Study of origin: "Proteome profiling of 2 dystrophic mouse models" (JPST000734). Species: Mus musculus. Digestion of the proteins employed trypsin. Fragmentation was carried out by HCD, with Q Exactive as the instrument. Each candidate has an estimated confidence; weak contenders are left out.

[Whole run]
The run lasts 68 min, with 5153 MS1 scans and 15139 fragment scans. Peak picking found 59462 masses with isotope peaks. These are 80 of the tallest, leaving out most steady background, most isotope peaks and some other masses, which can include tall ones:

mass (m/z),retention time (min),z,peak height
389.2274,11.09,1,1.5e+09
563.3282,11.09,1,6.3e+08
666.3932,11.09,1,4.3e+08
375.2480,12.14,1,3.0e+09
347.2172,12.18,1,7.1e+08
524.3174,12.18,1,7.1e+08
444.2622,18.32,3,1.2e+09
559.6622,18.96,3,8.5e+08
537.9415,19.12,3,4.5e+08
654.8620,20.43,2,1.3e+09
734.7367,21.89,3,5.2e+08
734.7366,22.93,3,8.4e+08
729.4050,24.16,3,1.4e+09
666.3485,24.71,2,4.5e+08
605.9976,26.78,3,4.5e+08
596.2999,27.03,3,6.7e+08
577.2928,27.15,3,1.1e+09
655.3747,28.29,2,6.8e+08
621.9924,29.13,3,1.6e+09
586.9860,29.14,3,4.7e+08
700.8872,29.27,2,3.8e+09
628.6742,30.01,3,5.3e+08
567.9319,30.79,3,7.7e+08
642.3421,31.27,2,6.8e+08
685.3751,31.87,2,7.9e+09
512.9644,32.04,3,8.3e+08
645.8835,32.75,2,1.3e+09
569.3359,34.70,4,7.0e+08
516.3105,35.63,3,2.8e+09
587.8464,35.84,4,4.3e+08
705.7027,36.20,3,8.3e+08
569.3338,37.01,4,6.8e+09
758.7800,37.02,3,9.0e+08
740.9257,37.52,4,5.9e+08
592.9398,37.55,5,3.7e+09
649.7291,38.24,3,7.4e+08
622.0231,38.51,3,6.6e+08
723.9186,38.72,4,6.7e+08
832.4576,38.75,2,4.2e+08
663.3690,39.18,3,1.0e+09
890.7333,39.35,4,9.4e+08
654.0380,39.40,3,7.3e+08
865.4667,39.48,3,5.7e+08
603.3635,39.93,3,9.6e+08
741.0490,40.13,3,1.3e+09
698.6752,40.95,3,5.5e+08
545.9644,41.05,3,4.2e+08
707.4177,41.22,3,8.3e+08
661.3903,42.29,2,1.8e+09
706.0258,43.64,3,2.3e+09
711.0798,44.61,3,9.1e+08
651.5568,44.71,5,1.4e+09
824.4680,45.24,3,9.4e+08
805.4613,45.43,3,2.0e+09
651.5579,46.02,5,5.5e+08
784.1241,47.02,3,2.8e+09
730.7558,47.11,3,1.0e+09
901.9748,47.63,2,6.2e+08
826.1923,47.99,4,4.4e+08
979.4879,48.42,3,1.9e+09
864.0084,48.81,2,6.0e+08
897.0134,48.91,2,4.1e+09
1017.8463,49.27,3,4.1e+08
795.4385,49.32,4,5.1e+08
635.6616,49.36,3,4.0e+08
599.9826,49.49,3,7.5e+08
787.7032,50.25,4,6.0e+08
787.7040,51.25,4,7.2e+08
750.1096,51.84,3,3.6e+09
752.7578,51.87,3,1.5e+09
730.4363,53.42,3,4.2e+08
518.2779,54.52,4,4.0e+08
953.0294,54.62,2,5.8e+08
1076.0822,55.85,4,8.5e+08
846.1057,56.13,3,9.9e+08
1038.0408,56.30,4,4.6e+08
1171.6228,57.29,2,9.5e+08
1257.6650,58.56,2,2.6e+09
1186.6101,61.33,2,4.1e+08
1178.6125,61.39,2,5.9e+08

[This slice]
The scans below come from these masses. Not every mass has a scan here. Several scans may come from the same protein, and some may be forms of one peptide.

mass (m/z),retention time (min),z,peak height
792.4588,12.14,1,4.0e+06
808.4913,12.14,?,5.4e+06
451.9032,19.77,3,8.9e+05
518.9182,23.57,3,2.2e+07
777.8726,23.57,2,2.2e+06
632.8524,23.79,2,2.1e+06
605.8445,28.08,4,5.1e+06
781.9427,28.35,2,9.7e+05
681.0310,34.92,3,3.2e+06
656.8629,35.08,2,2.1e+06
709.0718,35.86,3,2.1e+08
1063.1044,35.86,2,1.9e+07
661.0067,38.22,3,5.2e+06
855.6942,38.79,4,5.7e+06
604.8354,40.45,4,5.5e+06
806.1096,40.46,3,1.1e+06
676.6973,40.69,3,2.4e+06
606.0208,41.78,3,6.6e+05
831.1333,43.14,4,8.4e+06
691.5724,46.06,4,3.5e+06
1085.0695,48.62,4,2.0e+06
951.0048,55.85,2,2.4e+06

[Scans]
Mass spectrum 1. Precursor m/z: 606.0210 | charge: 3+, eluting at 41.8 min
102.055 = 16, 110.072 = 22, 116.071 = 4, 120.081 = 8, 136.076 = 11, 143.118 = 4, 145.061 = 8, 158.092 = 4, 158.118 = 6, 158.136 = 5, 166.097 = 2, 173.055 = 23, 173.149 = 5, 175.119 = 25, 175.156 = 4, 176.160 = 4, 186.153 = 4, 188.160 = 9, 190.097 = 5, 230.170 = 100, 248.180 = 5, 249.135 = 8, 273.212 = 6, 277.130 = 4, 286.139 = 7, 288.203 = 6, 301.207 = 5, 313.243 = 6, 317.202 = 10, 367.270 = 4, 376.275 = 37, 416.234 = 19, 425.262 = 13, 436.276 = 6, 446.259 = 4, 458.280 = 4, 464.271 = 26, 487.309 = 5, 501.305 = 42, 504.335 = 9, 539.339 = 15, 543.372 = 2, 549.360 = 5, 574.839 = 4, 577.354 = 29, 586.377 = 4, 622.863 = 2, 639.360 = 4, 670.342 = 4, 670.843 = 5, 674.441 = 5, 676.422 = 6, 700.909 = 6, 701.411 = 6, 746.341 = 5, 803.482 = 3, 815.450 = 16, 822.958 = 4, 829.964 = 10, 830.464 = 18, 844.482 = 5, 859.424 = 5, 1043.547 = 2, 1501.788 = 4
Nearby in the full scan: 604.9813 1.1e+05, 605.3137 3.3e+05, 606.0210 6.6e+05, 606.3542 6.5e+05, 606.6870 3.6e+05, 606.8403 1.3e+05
Proposed sequence: [TMT6plex]-ADK[TMT6plex]LDFEYK[TMT6plex]
Probability: 0.99
Source protein: Protein Hook homolog 3 (Hook3, Q8BUK6)
Peak labels:
* 376.275 = y1
* 539.339 = y2
* 815.450 = y4
* 700.909 = y7²⁺
* 301.207 = b1
* 416.234 = b2
* 501.305 = b5²⁺
* 574.839 = b6²⁺
* 639.360 = b7²⁺
* 273.212 = a1
* 586.377 = int. DK[TMT6plex]L
* 102.055 = E immonium
* 120.081 = F immonium
* 136.076 = Y immonium
* 230.170 = cleaved tag
* 701.411 = y7²⁺+i

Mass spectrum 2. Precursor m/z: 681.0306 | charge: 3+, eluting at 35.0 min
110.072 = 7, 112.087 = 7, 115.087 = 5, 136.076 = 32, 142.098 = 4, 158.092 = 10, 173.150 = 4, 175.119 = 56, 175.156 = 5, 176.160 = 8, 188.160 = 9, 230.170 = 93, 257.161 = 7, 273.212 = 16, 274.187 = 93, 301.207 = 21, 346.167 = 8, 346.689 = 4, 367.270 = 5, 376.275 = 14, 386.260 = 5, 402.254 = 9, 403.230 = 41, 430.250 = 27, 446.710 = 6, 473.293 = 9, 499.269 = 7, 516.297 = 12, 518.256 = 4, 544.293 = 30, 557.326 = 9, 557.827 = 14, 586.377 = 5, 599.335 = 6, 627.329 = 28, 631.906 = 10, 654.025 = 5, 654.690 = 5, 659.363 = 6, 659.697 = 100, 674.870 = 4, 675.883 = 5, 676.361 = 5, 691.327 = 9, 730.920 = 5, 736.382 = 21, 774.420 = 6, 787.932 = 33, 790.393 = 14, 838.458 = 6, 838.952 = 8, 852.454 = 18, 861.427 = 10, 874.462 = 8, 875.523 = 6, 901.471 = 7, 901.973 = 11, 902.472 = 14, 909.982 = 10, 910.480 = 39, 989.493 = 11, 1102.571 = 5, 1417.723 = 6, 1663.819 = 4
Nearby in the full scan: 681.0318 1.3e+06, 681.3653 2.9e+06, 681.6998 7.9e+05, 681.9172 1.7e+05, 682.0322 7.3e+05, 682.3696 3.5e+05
Proposed sequence: [TMT6plex]-AENM[Oxidation]YAQIK[TMT6plex]DEVR
Probability: 0.99
Source protein: Microtubule-actin cross-linking factor 1, isoforms 1/2/3/4 (Macf1, Q9QXZ0)
Peak labels:
* 175.119 = y1
* 274.187 = y2
* 403.230 = y3
* 518.256 = y4
* 675.883 = y9²⁺
* 301.207 = b1
* 430.250 = b2
* 544.293 = b3
* 691.327 = b4
* 158.092 = y1-NH3
* 257.161 = y2-NH3
* 627.329 = b4-CH4SO
* 790.393 = b5-CH4SO
* 861.427 = b6-CH4SO
* 989.493 = b7-CH4SO
* 1102.571 = b8-CH4SO
* 273.212 = a1
* 402.254 = a2
* 516.297 = a3
* 659.697 = p-CH4SO³⁺
* 586.377 = int. IK[TMT6plex]D
* 112.087 = R-NH3 immonium
* 136.076 = Y immonium
* 230.170 = cleaved tag

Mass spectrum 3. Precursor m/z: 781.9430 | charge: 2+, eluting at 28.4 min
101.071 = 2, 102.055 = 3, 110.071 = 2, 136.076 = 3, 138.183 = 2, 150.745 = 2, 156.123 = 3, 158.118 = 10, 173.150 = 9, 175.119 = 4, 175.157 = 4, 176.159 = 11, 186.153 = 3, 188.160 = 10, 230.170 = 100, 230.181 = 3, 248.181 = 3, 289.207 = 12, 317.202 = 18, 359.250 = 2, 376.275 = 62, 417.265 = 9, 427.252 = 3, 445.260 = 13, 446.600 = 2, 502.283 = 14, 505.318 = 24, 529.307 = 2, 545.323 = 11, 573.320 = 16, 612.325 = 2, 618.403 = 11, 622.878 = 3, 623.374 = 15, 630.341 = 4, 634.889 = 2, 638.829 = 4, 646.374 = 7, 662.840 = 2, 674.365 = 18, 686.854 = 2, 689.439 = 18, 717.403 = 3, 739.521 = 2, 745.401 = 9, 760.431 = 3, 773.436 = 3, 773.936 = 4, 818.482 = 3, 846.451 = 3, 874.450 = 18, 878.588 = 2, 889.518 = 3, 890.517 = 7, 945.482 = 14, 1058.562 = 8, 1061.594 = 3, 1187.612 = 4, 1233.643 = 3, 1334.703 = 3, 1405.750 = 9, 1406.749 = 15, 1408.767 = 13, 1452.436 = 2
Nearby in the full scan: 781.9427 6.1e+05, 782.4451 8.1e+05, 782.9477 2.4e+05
Proposed sequence: [TMT6plex]-SQGATAEAIEK[TMT6plex]
Probability: 0.99
Source protein: Collagen alpha-1(VI) chain (Col6a1, Q04857)
Peak labels:
* 376.275 = y1
* 505.318 = y2
* 618.403 = y3
* 689.439 = y4
* 818.482 = y5
* 889.518 = y6
* 1061.594 = y8
* 317.202 = b1
* 445.260 = b2
* 502.283 = b3
* 573.320 = b4
* 674.365 = b5
* 745.401 = b6
* 874.450 = b7
* 945.482 = b8
* 1058.562 = b9
* 1187.612 = b10
* 359.250 = y1-NH3
* 427.252 = b2-H2O
* 289.207 = a1
* 417.265 = a2
* 545.323 = a4
* 646.374 = a5
* 846.451 = a7
* 773.436 = p-NH3²⁺
* 101.071 = Q immonium
* 102.055 = E immonium
* 230.170 = cleaved tag
* 773.936 = p-NH3²⁺+i

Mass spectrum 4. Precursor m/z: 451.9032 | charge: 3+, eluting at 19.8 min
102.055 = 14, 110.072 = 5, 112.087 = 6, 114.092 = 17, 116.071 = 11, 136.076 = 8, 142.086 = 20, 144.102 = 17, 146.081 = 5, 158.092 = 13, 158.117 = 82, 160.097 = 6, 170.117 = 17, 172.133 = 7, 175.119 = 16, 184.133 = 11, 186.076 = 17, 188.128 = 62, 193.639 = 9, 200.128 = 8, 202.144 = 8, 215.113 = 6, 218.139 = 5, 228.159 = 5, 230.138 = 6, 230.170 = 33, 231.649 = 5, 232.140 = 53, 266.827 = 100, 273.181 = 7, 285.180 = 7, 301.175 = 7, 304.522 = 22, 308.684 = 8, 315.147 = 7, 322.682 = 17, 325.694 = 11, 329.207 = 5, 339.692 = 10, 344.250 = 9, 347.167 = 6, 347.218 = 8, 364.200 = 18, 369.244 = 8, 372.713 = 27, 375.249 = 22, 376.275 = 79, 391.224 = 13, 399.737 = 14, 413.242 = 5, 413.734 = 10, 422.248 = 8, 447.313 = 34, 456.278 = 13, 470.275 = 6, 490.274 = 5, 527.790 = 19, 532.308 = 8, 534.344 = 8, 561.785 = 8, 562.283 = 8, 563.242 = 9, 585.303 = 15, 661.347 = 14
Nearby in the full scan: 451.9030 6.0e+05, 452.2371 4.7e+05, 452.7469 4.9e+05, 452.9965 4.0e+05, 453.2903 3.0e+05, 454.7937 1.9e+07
Proposed sequence: [TMT6plex]-RYELSEDGR
Probability: 0.99
Source protein: Inactive phospholipase C-like protein 1 (Plcl1, Q3USB7)
Peak labels:
* 175.119 = y1
* 232.140 = y2
* 347.167 = y3
* 563.242 = y5
* 193.639 = b1²⁺
* 339.692 = b3²⁺
* 561.785 = b7²⁺
* 158.092 = y1-NH3
* 215.113 = y2-NH3
* 532.308 = b2-NH3
* 661.347 = b3-NH3
* 102.055 = E immonium
* 112.087 = R-NH3 immonium
* 136.076 = Y immonium
* 230.170 = cleaved tag
* 562.283 = b7²⁺+i

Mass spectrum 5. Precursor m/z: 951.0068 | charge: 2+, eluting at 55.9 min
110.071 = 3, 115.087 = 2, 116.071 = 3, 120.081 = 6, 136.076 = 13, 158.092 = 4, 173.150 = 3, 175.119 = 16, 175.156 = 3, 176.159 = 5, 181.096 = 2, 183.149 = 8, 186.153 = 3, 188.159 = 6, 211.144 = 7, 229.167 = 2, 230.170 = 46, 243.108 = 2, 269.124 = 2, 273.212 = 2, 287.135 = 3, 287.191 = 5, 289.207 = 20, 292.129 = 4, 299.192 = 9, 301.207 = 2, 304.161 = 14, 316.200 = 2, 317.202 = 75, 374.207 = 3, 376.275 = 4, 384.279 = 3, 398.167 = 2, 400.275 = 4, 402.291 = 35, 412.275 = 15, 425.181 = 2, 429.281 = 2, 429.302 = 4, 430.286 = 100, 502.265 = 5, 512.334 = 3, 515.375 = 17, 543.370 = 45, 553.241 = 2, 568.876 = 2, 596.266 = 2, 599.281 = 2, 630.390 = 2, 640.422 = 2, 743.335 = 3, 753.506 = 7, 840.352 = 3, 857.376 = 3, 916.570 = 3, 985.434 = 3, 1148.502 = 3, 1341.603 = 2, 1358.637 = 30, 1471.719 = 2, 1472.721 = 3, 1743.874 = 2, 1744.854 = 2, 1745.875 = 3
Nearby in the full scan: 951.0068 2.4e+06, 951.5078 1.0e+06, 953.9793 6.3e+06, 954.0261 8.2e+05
Proposed sequence: [TMT6plex]-SLIPLYQNFYEER
Probability: 0.99
Source protein: Ral GTPase-activating protein subunit alpha-1 (Ralgapa1, Q6GYP7)
Peak labels:
* 175.119 = y1
* 304.161 = y2
* 596.266 = y4
* 743.335 = y5
* 857.376 = y6
* 985.434 = y7
* 1148.502 = y8
* 1358.637 = y10
* 1471.719 = y11
* 317.202 = b1
* 430.286 = b2
* 543.370 = b3
* 640.422 = b4
* 753.506 = b5
* 916.570 = b6
* 158.092 = y1-NH3
* 287.135 = y2-NH3
* 840.352 = y6-NH3
* 1341.603 = y10-NH3
* 412.275 = b2-H2O
* 289.207 = a1
* 402.291 = a2
* 515.375 = a3
* 183.149 = int. IP-CO
* 211.144 = int. IP
* 243.108 = int. QN
* 292.129 = int. YQ
* 374.207 = int. PLY
* 425.181 = int. NFY
* 502.265 = int. PLYQ
* 553.241 = int. YQNF
* 120.081 = F immonium
* 136.076 = Y immonium
* 230.170 = cleaved tag
* 1472.721 = y11+i

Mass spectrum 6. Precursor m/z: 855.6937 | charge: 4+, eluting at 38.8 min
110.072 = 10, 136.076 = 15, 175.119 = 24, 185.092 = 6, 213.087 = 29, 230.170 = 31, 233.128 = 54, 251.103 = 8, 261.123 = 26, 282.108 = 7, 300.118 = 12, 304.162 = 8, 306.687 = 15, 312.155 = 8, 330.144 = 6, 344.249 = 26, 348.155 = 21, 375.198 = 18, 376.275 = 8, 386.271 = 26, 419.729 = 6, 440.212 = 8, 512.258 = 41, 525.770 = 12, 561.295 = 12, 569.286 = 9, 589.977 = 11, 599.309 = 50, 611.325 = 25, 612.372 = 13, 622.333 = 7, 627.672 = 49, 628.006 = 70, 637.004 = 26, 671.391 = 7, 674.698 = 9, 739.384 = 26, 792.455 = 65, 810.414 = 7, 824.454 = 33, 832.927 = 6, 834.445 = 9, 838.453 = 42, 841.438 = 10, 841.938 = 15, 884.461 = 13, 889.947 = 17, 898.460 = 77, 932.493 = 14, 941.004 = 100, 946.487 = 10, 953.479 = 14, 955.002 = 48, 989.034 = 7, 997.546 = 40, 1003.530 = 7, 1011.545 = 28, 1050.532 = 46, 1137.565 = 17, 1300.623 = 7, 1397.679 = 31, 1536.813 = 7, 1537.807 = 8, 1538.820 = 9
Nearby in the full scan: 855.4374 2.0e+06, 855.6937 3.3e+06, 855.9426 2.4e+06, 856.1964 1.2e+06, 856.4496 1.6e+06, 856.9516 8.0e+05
Proposed sequence: [TMT6plex]-RPEIPTEQSREENLIPYSPDVQVHAER selected as M+1
Probability: 0.99
Source protein: ER membrane protein complex subunit 1 (Emc1, Q8C7X2)
Peak labels:
* 175.119 = y1
* 304.162 = y2
* 375.198 = y3
* 512.258 = y4
* 611.325 = y5
* 739.384 = y6
* 838.453 = y7
* 419.729 = y7²⁺
* 953.479 = y8
* 1050.532 = y9
* 525.770 = y9²⁺
* 1137.565 = y10
* 569.286 = y10²⁺
* 1300.623 = y11
* 1397.679 = y12
* 386.271 = b1
* 612.372 = b3
* 306.687 = b3²⁺
* 841.438 = b12²⁺
* 561.295 = b12³⁺
* 898.460 = b13²⁺
* 599.309 = b13³⁺
* 955.002 = b14²⁺
* 637.004 = b14³⁺
* 1011.545 = b15²⁺
* 674.698 = b15³⁺
* 832.927 = b12-NH3²⁺
* 889.947 = b13-NH3²⁺
* 946.487 = b14-NH3²⁺
* 185.092 = int. SP
* 213.087 = int. PD
* 233.128 = int. PY-CO
* 251.103 = int. YS
* 261.123 = int. PY
* 282.108 = int. SPD-H2O
* 300.118 = int. SPD
* 312.155 = int. PDV
* 330.144 = int. PYS-H2O
* 348.155 = int. PYS
* 440.212 = int. PDVQ
* 110.072 = H immonium
* 136.076 = Y immonium
* 230.170 = cleaved tag
* 841.938 = b12²⁺+i

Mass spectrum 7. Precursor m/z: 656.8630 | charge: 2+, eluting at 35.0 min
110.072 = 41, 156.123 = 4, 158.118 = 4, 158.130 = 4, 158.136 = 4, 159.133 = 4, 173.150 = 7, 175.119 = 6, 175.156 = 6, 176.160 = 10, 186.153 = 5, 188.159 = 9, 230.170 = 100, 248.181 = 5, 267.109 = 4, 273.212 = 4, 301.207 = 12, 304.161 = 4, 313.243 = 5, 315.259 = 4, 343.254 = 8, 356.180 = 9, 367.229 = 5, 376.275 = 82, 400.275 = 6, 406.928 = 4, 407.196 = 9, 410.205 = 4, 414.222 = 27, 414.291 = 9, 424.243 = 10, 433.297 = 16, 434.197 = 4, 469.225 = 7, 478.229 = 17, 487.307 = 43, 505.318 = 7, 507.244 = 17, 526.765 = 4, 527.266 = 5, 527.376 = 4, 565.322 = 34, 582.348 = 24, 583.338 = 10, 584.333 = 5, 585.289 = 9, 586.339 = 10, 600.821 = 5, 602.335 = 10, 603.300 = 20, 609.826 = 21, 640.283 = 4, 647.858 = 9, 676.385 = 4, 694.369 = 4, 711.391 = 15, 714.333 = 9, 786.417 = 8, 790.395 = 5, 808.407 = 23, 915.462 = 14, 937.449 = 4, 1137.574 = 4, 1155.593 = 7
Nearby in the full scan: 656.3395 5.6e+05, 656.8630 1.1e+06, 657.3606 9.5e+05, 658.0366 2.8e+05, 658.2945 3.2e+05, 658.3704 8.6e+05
Proposed sequence: [TMT6plex]-ALLENEK[TMT6plex] plus a calcium ion in place of two protons (+37.947 Da), site not determined
Probability: 0.90
Source protein: Moesin (Msn, P26041)
Peak labels:
* 376.275 = y1
* 505.318 = y2
* 301.207 = b1
* 414.291 = b2
* 527.376 = b3
* 694.369 = b4
* 808.407 = b5
* 937.449 = b6
* 487.307 = y2-H2O
* 602.335 = y3-NH3
* 790.395 = b5-H2O
* 273.212 = a1
* 647.858 = p-H2O²⁺
* 230.170 = cleaved tag

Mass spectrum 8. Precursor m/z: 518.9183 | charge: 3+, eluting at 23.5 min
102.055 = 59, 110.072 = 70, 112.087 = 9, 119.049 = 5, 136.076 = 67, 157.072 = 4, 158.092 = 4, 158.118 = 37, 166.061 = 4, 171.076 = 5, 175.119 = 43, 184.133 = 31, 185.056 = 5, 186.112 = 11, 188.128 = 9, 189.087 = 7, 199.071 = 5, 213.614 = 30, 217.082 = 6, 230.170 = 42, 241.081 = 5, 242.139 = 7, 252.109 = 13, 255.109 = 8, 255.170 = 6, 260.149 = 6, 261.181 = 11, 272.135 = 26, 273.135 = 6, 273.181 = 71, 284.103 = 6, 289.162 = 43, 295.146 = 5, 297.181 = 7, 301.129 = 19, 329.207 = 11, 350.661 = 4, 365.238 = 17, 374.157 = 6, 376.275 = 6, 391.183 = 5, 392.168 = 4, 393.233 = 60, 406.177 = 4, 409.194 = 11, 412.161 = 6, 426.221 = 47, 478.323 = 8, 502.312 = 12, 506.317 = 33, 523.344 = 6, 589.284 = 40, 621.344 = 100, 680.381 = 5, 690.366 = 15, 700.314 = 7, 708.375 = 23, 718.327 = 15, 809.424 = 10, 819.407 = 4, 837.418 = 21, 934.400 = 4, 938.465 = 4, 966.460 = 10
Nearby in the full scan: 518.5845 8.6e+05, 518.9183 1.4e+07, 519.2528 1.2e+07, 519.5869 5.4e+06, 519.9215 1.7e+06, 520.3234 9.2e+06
Proposed sequence: [TMT6plex]-YLDSEEYHNR
Probability: 0.99
Source protein: Small ribosomal subunit protein mS40 (Mrps18b, Q99N84)
Peak labels:
* 175.119 = y1
* 289.162 = y2
* 426.221 = y3
* 213.614 = y3²⁺
* 589.284 = y4
* 295.146 = y4²⁺
* 718.327 = y5
* 934.400 = y7
* 393.233 = b1
* 506.317 = b2
* 621.344 = b3
* 708.375 = b4
* 837.418 = b5
* 966.460 = b6
* 158.092 = y1-NH3
* 272.135 = y2-NH3
* 409.194 = y3-NH3
* 700.314 = y5-H2O
* 350.661 = y5-H2O²⁺
* 690.366 = b4-H2O
* 819.407 = b5-H2O
* 365.238 = a1
* 478.323 = a2
* 680.381 = a4
* 809.424 = a5
* 938.465 = a6
* 189.087 = int. SE-CO
* 199.071 = int. SE-H2O
* 217.082 = int. SE
* 252.109 = int. HN
* 273.135 = int. YH-CO
* 301.129 = int. YH
* 102.055 = E immonium
* 110.072 = H immonium
* 112.087 = R-NH3 immonium
* 136.076 = Y immonium
* 230.170 = cleaved tag

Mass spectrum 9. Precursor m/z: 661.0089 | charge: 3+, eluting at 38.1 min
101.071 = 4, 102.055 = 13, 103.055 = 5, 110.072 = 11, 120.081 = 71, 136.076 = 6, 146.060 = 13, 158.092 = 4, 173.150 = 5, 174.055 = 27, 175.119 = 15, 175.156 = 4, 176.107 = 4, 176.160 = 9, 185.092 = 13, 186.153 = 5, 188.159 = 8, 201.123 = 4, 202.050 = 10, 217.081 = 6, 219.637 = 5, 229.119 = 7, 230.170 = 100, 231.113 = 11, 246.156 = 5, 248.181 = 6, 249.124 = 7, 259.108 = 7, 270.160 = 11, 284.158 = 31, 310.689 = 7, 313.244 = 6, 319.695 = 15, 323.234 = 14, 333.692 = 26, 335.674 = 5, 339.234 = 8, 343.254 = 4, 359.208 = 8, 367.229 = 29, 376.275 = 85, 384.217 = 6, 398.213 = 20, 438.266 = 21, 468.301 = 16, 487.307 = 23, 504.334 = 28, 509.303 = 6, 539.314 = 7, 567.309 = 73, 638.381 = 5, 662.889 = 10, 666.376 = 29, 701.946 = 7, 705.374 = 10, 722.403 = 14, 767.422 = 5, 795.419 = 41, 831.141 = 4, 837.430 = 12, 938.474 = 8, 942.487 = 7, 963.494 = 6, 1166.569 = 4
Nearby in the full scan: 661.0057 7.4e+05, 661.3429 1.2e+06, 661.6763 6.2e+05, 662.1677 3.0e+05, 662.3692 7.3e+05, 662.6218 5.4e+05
Proposed sequence: [TMT6plex]-HAEVEFTTDW[Dioxidation]QK[TMT6plex]
Probability: 0.90
Source protein: CCA tRNA nucleotidyltransferase 1, mitochondrial (Trnt1, Q8K1J6)
Peak labels:
* 376.275 = y1
* 504.334 = y2
* 722.403 = y3
* 837.430 = y4
* 938.474 = y5
* 367.229 = b1
* 438.266 = b2
* 219.637 = b2²⁺
* 567.309 = b3
* 284.158 = b3²⁺
* 666.376 = b4
* 333.692 = b4²⁺
* 795.419 = b5
* 398.213 = b5²⁺
* 942.487 = b6
* 487.307 = y2-NH3
* 705.374 = y3-NH3
* 339.234 = a1
* 539.314 = a3
* 638.381 = a4
* 767.422 = a5
* 201.123 = int. EV-CO
* 217.081 = int. TD
* 229.119 = int. EV
* 231.113 = int. FT-H2O
* 249.124 = int. FT
* 101.071 = Q immonium
* 102.055 = E immonium
* 110.072 = H immonium
* 120.081 = F immonium
* 230.170 = cleaved tag

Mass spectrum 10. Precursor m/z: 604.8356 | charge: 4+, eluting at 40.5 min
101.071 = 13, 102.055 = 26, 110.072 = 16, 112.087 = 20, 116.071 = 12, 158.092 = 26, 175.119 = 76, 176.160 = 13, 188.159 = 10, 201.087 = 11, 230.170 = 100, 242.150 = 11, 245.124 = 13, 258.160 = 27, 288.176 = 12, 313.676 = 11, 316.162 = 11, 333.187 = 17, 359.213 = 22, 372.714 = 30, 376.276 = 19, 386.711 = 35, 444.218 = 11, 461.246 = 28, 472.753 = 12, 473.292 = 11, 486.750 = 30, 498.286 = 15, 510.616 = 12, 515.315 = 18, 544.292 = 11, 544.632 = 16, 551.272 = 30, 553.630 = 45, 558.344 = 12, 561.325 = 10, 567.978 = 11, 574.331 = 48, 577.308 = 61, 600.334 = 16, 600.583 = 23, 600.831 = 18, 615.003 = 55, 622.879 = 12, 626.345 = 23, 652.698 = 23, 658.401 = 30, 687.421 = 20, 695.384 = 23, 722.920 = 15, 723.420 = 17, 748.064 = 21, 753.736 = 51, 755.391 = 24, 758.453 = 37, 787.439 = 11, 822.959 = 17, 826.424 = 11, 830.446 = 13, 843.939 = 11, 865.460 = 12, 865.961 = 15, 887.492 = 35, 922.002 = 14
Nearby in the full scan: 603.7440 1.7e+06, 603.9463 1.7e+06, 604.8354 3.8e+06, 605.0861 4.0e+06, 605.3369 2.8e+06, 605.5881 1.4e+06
Proposed sequence: [TMT6plex]-ERQEAEEAK[TMT6plex]EALLQASR
Probability: 0.99
Source protein: Moesin (Msn, P26041)
Peak labels:
* 175.119 = y1
* 333.187 = y3
* 461.246 = y4
* 574.331 = y5
* 687.421 = y6
* 758.453 = y7
* 887.492 = y8
* 622.879 = y9²⁺
* 658.401 = y10²⁺
* 722.920 = y11²⁺
* 787.439 = y12²⁺
* 822.959 = y13²⁺
* 359.213 = b1
* 515.315 = b2
* 258.160 = b2²⁺
* 386.711 = b4²⁺
* 486.750 = b6²⁺
* 551.272 = b7²⁺
* 510.616 = b9³⁺
* 553.630 = b10³⁺
* 865.460 = b11²⁺
* 577.308 = b11³⁺
* 922.002 = b12²⁺
* 615.003 = b12³⁺
* 652.698 = b13³⁺
* 695.384 = b14³⁺
* 158.092 = y1-NH3
* 245.124 = y2-NH3
* 316.162 = y3-NH3
* 444.218 = y4-NH3
* 498.286 = b2-NH3
* 626.345 = b3-NH3
* 313.676 = b3-NH3²⁺
* 755.391 = b4-NH3
* 826.424 = b5-NH3
* 600.334 = p-H2O⁴⁺
* 600.583 = p-NH3⁴⁺
* 201.087 = int. EA
* 242.150 = int. LQ
* 558.344 = int. EAK[TMT6plex]
* 101.071 = Q immonium
* 102.055 = E immonium
* 112.087 = R-NH3 immonium
* 230.170 = cleaved tag
* 600.831 = p-NH3⁴⁺+i
* 723.420 = y11²⁺+i
* 865.961 = b11²⁺+i

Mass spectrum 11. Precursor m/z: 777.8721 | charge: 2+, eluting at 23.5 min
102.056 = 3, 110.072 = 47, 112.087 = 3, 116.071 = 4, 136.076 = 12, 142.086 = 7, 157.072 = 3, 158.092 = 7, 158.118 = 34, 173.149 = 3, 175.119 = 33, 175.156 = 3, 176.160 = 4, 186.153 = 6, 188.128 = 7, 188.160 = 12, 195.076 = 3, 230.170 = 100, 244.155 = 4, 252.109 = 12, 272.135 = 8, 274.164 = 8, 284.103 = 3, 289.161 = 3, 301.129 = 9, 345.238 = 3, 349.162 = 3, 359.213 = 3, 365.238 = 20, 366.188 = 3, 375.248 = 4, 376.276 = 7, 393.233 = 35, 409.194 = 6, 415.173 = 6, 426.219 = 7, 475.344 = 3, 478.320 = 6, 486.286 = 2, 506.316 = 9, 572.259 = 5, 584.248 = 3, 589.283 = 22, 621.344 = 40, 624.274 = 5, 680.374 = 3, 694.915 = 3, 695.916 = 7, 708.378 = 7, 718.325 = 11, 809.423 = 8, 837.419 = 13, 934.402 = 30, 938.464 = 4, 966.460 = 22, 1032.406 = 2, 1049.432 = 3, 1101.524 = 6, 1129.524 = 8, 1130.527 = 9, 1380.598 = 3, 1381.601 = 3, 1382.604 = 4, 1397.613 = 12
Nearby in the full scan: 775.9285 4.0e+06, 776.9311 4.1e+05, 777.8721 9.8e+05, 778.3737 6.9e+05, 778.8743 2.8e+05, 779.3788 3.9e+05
The same neutral mass as scan 8, in a different charge state and at about the same time. Shared peaks include scan 8's b5, b6, y1, y2, y3, y4, y5 and y7.
Proposed sequence: [TMT6plex]-YLDSEEYHNR
Probability: 0.99
Source protein: Small ribosomal subunit protein mS40 (Mrps18b, Q99N84)
Peak labels:
* 175.119 = y1
* 289.161 = y2
* 426.219 = y3
* 589.283 = y4
* 718.325 = y5
* 934.402 = y7
* 1049.432 = y8
* 393.233 = b1
* 506.316 = b2
* 621.344 = b3
* 708.378 = b4
* 837.419 = b5
* 966.460 = b6
* 1129.524 = b7
* 158.092 = y1-NH3
* 272.135 = y2-NH3
* 409.194 = y3-NH3
* 572.259 = y4-NH3
* 1032.406 = y8-NH3
* 365.238 = a1
* 478.320 = a2
* 809.423 = a5
* 938.464 = a6
* 1101.524 = a7
* 252.109 = int. HN
* 301.129 = int. YH
* 415.173 = int. YHN
* 102.056 = E immonium
* 110.072 = H immonium
* 112.087 = R-NH3 immonium
* 136.076 = Y immonium
* 230.170 = cleaved tag
* 1130.527 = b7+i

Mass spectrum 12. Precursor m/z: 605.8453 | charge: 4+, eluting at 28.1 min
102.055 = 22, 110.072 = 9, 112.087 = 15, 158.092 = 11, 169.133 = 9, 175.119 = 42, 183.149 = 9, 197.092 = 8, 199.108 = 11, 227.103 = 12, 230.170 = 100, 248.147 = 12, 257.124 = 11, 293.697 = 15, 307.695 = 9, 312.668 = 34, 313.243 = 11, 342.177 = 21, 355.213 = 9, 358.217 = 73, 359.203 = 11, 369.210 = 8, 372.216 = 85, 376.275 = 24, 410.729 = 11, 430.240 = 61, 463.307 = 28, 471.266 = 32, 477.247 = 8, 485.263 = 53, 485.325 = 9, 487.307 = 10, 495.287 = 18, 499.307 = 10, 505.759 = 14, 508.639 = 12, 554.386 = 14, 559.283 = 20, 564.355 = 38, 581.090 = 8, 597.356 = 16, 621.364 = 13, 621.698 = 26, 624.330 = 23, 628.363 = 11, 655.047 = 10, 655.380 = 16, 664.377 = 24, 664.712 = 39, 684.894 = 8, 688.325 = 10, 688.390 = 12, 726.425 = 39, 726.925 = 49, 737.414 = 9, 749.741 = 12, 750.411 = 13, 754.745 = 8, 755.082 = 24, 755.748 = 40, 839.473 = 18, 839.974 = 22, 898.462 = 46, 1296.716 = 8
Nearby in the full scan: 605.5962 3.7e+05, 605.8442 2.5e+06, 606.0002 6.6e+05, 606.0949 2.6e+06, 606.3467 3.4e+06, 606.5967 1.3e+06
Proposed sequence: [TMT6plex]-RK[Succinyl]EPEPVK[TMT6plex]PLEEAPSR
Probability: 0.80
Source protein: Protein phosphatase 1 regulatory subunit 3A (Ppp1r3a, Q99MR9), if the peptide is right
Peak labels:
* 175.119 = y1
* 359.203 = y3
* 430.240 = y4
* 559.283 = y5
* 688.325 = y6
* 898.462 = y8
* 628.363 = y9²⁺
* 726.425 = y11²⁺
* 839.473 = y13²⁺
* 307.695 = b2²⁺
* 372.216 = b3²⁺
* 485.263 = b5²⁺
* 621.364 = b11³⁺
* 664.377 = b12³⁺
* 158.092 = y1-NH3
* 342.177 = y3-NH3
* 597.356 = b2-NH3
* 554.386 = int. PVK[TMT6plex]
* 102.055 = E immonium
* 112.087 = R-NH3 immonium
* 230.170 = cleaved tag
* 621.698 = b11³⁺+i
* 664.712 = b12³⁺+i
* 726.925 = y11²⁺+i
* 839.974 = y13²⁺+i

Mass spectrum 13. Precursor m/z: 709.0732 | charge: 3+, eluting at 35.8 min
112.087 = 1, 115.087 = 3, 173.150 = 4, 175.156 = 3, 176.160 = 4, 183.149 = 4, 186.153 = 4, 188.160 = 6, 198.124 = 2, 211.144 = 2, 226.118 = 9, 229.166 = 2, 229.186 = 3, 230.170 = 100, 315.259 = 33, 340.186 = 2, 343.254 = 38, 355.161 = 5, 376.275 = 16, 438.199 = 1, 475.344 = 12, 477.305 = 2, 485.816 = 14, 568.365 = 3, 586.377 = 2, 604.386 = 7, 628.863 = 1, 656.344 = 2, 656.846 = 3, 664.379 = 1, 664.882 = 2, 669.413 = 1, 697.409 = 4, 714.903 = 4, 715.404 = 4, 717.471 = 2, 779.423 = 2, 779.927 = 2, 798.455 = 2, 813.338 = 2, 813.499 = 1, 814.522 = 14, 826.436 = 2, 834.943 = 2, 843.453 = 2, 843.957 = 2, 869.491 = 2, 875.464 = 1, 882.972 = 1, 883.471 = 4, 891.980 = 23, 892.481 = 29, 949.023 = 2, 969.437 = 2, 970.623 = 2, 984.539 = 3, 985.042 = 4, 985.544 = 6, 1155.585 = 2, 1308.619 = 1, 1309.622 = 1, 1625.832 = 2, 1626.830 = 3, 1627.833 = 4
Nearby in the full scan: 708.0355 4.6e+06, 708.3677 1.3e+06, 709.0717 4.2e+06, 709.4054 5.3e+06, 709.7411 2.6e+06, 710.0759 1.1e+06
Proposed sequence: [TMT6plex]-LPQETAGNDRPIEVK[TMT6plex]
Probability: 0.99
Source protein: Protein phosphatase 1 regulatory subunit 3A (Ppp1r3a, Q99MR9)
Peak labels:
* 376.275 = y1
* 475.344 = y2
* 604.386 = y3
* 717.471 = y4
* 814.522 = y5
* 970.623 = y6
* 485.816 = y6²⁺
* 628.863 = y9²⁺
* 664.379 = y10²⁺
* 714.903 = y11²⁺
* 779.423 = y12²⁺
* 843.453 = y13²⁺
* 891.980 = y14²⁺
* 343.254 = b1
* 568.365 = b3
* 697.409 = b4
* 798.455 = b5
* 869.491 = b6
* 1155.585 = b9
* 656.344 = b10²⁺
* 875.464 = b14²⁺
* 586.377 = y3-H2O
* 477.305 = y6-NH3²⁺
* 834.943 = y13-NH3²⁺
* 882.972 = y14-H2O²⁺
* 883.471 = y14-NH3²⁺
* 315.259 = a1
* 669.413 = a4
* 183.149 = int. PI-CO
* 198.124 = int. PQ-CO
* 211.144 = int. PI
* 226.118 = int. PQ
* 340.186 = int. PIE
* 355.161 = int. PQE
* 112.087 = R-NH3 immonium
* 230.170 = cleaved tag
* 656.846 = b10²⁺+i
* 664.882 = y10²⁺+i
* 715.404 = y11²⁺+i
* 779.927 = y12²⁺+i
* 843.957 = y13²⁺+i
* 892.481 = y14²⁺+i

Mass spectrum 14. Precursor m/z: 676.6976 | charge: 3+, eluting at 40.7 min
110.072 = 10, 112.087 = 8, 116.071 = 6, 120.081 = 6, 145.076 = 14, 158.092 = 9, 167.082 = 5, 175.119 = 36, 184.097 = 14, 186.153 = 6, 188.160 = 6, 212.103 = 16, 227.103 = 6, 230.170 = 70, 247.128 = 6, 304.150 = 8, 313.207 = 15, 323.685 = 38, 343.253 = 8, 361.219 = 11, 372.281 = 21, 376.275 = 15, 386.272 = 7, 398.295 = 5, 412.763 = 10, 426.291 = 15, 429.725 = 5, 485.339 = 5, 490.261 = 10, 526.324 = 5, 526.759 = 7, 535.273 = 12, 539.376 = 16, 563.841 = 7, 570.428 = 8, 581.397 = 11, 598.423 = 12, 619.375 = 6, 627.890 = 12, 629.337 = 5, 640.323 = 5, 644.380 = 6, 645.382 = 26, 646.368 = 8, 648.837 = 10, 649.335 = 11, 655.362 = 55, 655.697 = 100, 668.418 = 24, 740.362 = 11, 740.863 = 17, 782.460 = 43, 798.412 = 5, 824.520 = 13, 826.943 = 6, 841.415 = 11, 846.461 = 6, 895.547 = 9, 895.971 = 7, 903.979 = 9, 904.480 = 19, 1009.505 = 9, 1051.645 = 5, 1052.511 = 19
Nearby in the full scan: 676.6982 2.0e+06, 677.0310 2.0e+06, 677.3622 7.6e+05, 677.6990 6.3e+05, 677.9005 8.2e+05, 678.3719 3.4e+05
Proposed sequence: [TMT6plex]-M[Oxidation]ILENIPNPDREVSR
Probability: 0.98
Source protein: N-alpha-acetyltransferase 35, NatC auxiliary subunit (Naa35, Q6PHQ8)
Peak labels:
* 175.119 = y1
* 361.219 = y3
* 490.261 = y4
* 646.368 = y5
* 323.685 = y5²⁺
* 429.725 = y7²⁺
* 535.273 = y9²⁺
* 648.837 = y11²⁺
* 846.461 = b5
* 158.092 = y1-NH3
* 629.337 = y5-NH3
* 841.415 = y7-NH3
* 1052.511 = y9-NH3
* 526.759 = y9-NH3²⁺
* 640.323 = y11-NH3²⁺
* 426.291 = b2-CH4SO
* 539.376 = b3-CH4SO
* 668.418 = b4-CH4SO
* 782.460 = b5-CH4SO
* 895.547 = b6-CH4SO
* 655.362 = p-CH4SO³⁺
* 112.087 = R-NH3 immonium
* 230.170 = cleaved tag
* 649.335 = y11²⁺+i
* 655.697 = p-CH4SO³⁺+i

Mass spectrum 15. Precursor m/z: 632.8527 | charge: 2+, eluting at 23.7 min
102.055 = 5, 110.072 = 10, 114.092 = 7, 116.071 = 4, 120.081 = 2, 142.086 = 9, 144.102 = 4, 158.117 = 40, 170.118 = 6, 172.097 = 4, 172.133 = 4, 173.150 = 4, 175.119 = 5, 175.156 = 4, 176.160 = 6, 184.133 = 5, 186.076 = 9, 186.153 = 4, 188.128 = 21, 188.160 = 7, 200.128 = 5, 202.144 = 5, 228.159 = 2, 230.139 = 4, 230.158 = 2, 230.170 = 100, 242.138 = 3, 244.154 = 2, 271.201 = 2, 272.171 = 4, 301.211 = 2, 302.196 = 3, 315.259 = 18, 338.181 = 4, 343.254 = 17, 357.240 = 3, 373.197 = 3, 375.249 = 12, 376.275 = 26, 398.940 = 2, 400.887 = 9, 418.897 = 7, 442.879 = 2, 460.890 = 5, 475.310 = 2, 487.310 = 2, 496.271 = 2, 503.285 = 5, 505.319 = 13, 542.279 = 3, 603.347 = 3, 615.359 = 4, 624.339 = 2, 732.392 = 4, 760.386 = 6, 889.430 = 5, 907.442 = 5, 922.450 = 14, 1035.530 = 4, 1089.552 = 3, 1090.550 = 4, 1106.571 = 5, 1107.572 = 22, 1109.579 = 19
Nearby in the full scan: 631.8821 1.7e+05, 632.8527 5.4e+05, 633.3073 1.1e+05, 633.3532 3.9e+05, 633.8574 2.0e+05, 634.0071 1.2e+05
Proposed sequence: no confident match

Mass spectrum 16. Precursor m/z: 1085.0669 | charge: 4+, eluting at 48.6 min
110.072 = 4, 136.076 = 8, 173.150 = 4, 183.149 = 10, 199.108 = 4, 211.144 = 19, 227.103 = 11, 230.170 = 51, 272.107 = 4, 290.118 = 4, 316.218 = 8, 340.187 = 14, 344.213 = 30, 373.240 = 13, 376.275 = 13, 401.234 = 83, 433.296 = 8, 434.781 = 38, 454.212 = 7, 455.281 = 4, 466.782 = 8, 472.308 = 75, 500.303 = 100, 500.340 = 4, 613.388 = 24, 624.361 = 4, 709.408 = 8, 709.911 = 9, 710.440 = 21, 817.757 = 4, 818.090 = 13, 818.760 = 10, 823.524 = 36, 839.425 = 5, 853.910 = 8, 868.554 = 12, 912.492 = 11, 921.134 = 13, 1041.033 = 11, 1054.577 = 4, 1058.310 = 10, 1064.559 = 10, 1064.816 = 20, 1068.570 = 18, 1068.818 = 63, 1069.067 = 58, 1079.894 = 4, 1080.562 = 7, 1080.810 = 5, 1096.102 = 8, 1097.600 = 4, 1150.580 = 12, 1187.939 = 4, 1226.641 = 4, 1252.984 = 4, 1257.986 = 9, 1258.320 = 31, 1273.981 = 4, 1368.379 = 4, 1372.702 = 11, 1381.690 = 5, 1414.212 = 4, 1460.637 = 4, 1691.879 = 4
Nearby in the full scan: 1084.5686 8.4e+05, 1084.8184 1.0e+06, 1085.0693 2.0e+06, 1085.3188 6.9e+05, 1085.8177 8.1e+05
Proposed sequence: [TMT6plex]-NGVPLLPELYSVPPDRVDEEYQNPHTVDRVPM[Oxidation]GK[TMT6plex] selected as M+2
Probability: 0.65
Close rivals: [TMT6plex]-NGVPLLPELYSVPPDRVDEEYQN[Deamidated]PHTVDRVPM[Oxidation]GK[TMT6plex] selected as M+1 (prob. 0.10); [TMT6plex]-NGVPLLPELYSVPPDRVDEEYQNPHTVDRVP[Oxidation]MGK[TMT6plex] selected as M+2 (prob. 0.05); [TMT6plex]-NGVPLLPELYSVPPDRVDEEYQ[Deamidated]NPHTVDRVPM[Oxidation]GK[TMT6plex] selected as M+1 (prob. 0.05)
Source protein: Phosphorylase b kinase regulatory subunit alpha, skeletal muscle isoform (Phka1, P18826)
Peak labels for the first candidate:
* 376.275 = y1
* 433.296 = y2
* 466.782 = y6²⁺
* 344.213 = b1
* 401.234 = b2
* 500.303 = b3
* 710.440 = b5
* 823.524 = b6
* 1096.102 = b18²⁺
* 613.388 = y4-CH4SO
* 868.554 = y6-CH4SO
* 434.781 = y6-CH4SO²⁺
* 316.218 = a1
* 373.240 = a2
* 472.308 = a3
* 1068.570 = p-CH4SO⁴⁺
* 183.149 = int. PL-CO
* 199.108 = int. PE-CO
* 211.144 = int. PL
* 227.103 = int. PE
* 340.187 = int. LPE
* 110.072 = H immonium
* 136.076 = Y immonium
* 230.170 = cleaved tag
* 1068.818 = p-CH4SO⁴⁺+i
* 1069.067 = p-CH4SO⁴⁺+2i

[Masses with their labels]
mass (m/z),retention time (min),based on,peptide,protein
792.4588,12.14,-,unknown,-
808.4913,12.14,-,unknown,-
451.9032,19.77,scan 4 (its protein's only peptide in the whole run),[TMT6plex]-RYELSEDGR,Plcl1 (rests on one peptide)
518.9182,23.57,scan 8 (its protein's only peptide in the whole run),[TMT6plex]-YLDSEEYHNR,Mrps18b (rests on one peptide)
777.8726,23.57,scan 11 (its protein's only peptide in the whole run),[TMT6plex]-YLDSEEYHNR,Mrps18b (rests on one peptide)
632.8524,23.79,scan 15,unknown,-
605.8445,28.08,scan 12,[TMT6plex]-RK[Succinyl]EPEPVK[TMT6plex]PLEEAPSR (uncertain),"Ppp1r3a, if the peptide is right"
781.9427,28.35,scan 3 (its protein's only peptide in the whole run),[TMT6plex]-SQGATAEAIEK[TMT6plex],Col6a1 (rests on one peptide)
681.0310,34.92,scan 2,[TMT6plex]-AENM[Oxidation]YAQIK[TMT6plex]DEVR,Macf1
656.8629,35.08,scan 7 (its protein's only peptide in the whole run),"[TMT6plex]-ALLENEK[TMT6plex], carrying a calcium ion in place of two protons (+37.947 Da) at an undetermined site",Msn (rests on one peptide)
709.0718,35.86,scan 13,[TMT6plex]-LPQETAGNDRPIEVK[TMT6plex],Ppp1r3a
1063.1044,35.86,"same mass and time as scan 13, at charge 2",[TMT6plex]-LPQETAGNDRPIEVK[TMT6plex],Ppp1r3a
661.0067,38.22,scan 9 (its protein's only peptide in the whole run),[TMT6plex]-HAEVEFTTDW[Dioxidation]QK[TMT6plex],Trnt1 (rests on one peptide)
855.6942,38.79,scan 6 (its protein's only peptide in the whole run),[TMT6plex]-RPEIPTEQSREENLIPYSPDVQVHAER selected as M+1,Emc1 (rests on one peptide)
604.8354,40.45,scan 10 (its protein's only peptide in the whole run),[TMT6plex]-ERQEAEEAK[TMT6plex]EALLQASR,Msn (rests on one peptide)
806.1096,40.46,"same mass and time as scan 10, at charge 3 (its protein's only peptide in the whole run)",[TMT6plex]-ERQEAEEAK[TMT6plex]EALLQASR,Msn (rests on one peptide)
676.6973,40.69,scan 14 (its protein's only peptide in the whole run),[TMT6plex]-M[Oxidation]ILENIPNPDREVSR,Naa35 (rests on one peptide)
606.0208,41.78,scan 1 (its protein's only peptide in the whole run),[TMT6plex]-ADK[TMT6plex]LDFEYK[TMT6plex],Hook3 (rests on one peptide)
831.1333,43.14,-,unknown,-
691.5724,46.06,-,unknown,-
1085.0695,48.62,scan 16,[TMT6plex]-NGVPLLPELYSVPPDRVDEEYQNPHTVDRVPM[Oxidation]GK[TMT6plex] selected as M+2 (modification uncertain),Phka1
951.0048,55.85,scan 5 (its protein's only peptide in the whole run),[TMT6plex]-SLIPLYQNFYEER,Ralgapa1 (rests on one peptide)

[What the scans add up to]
- Scans 7 and 10: 2 peptides of Moesin (Msn, P26041). These scans cover residues 321-327 and 392-408 of its 577 residues.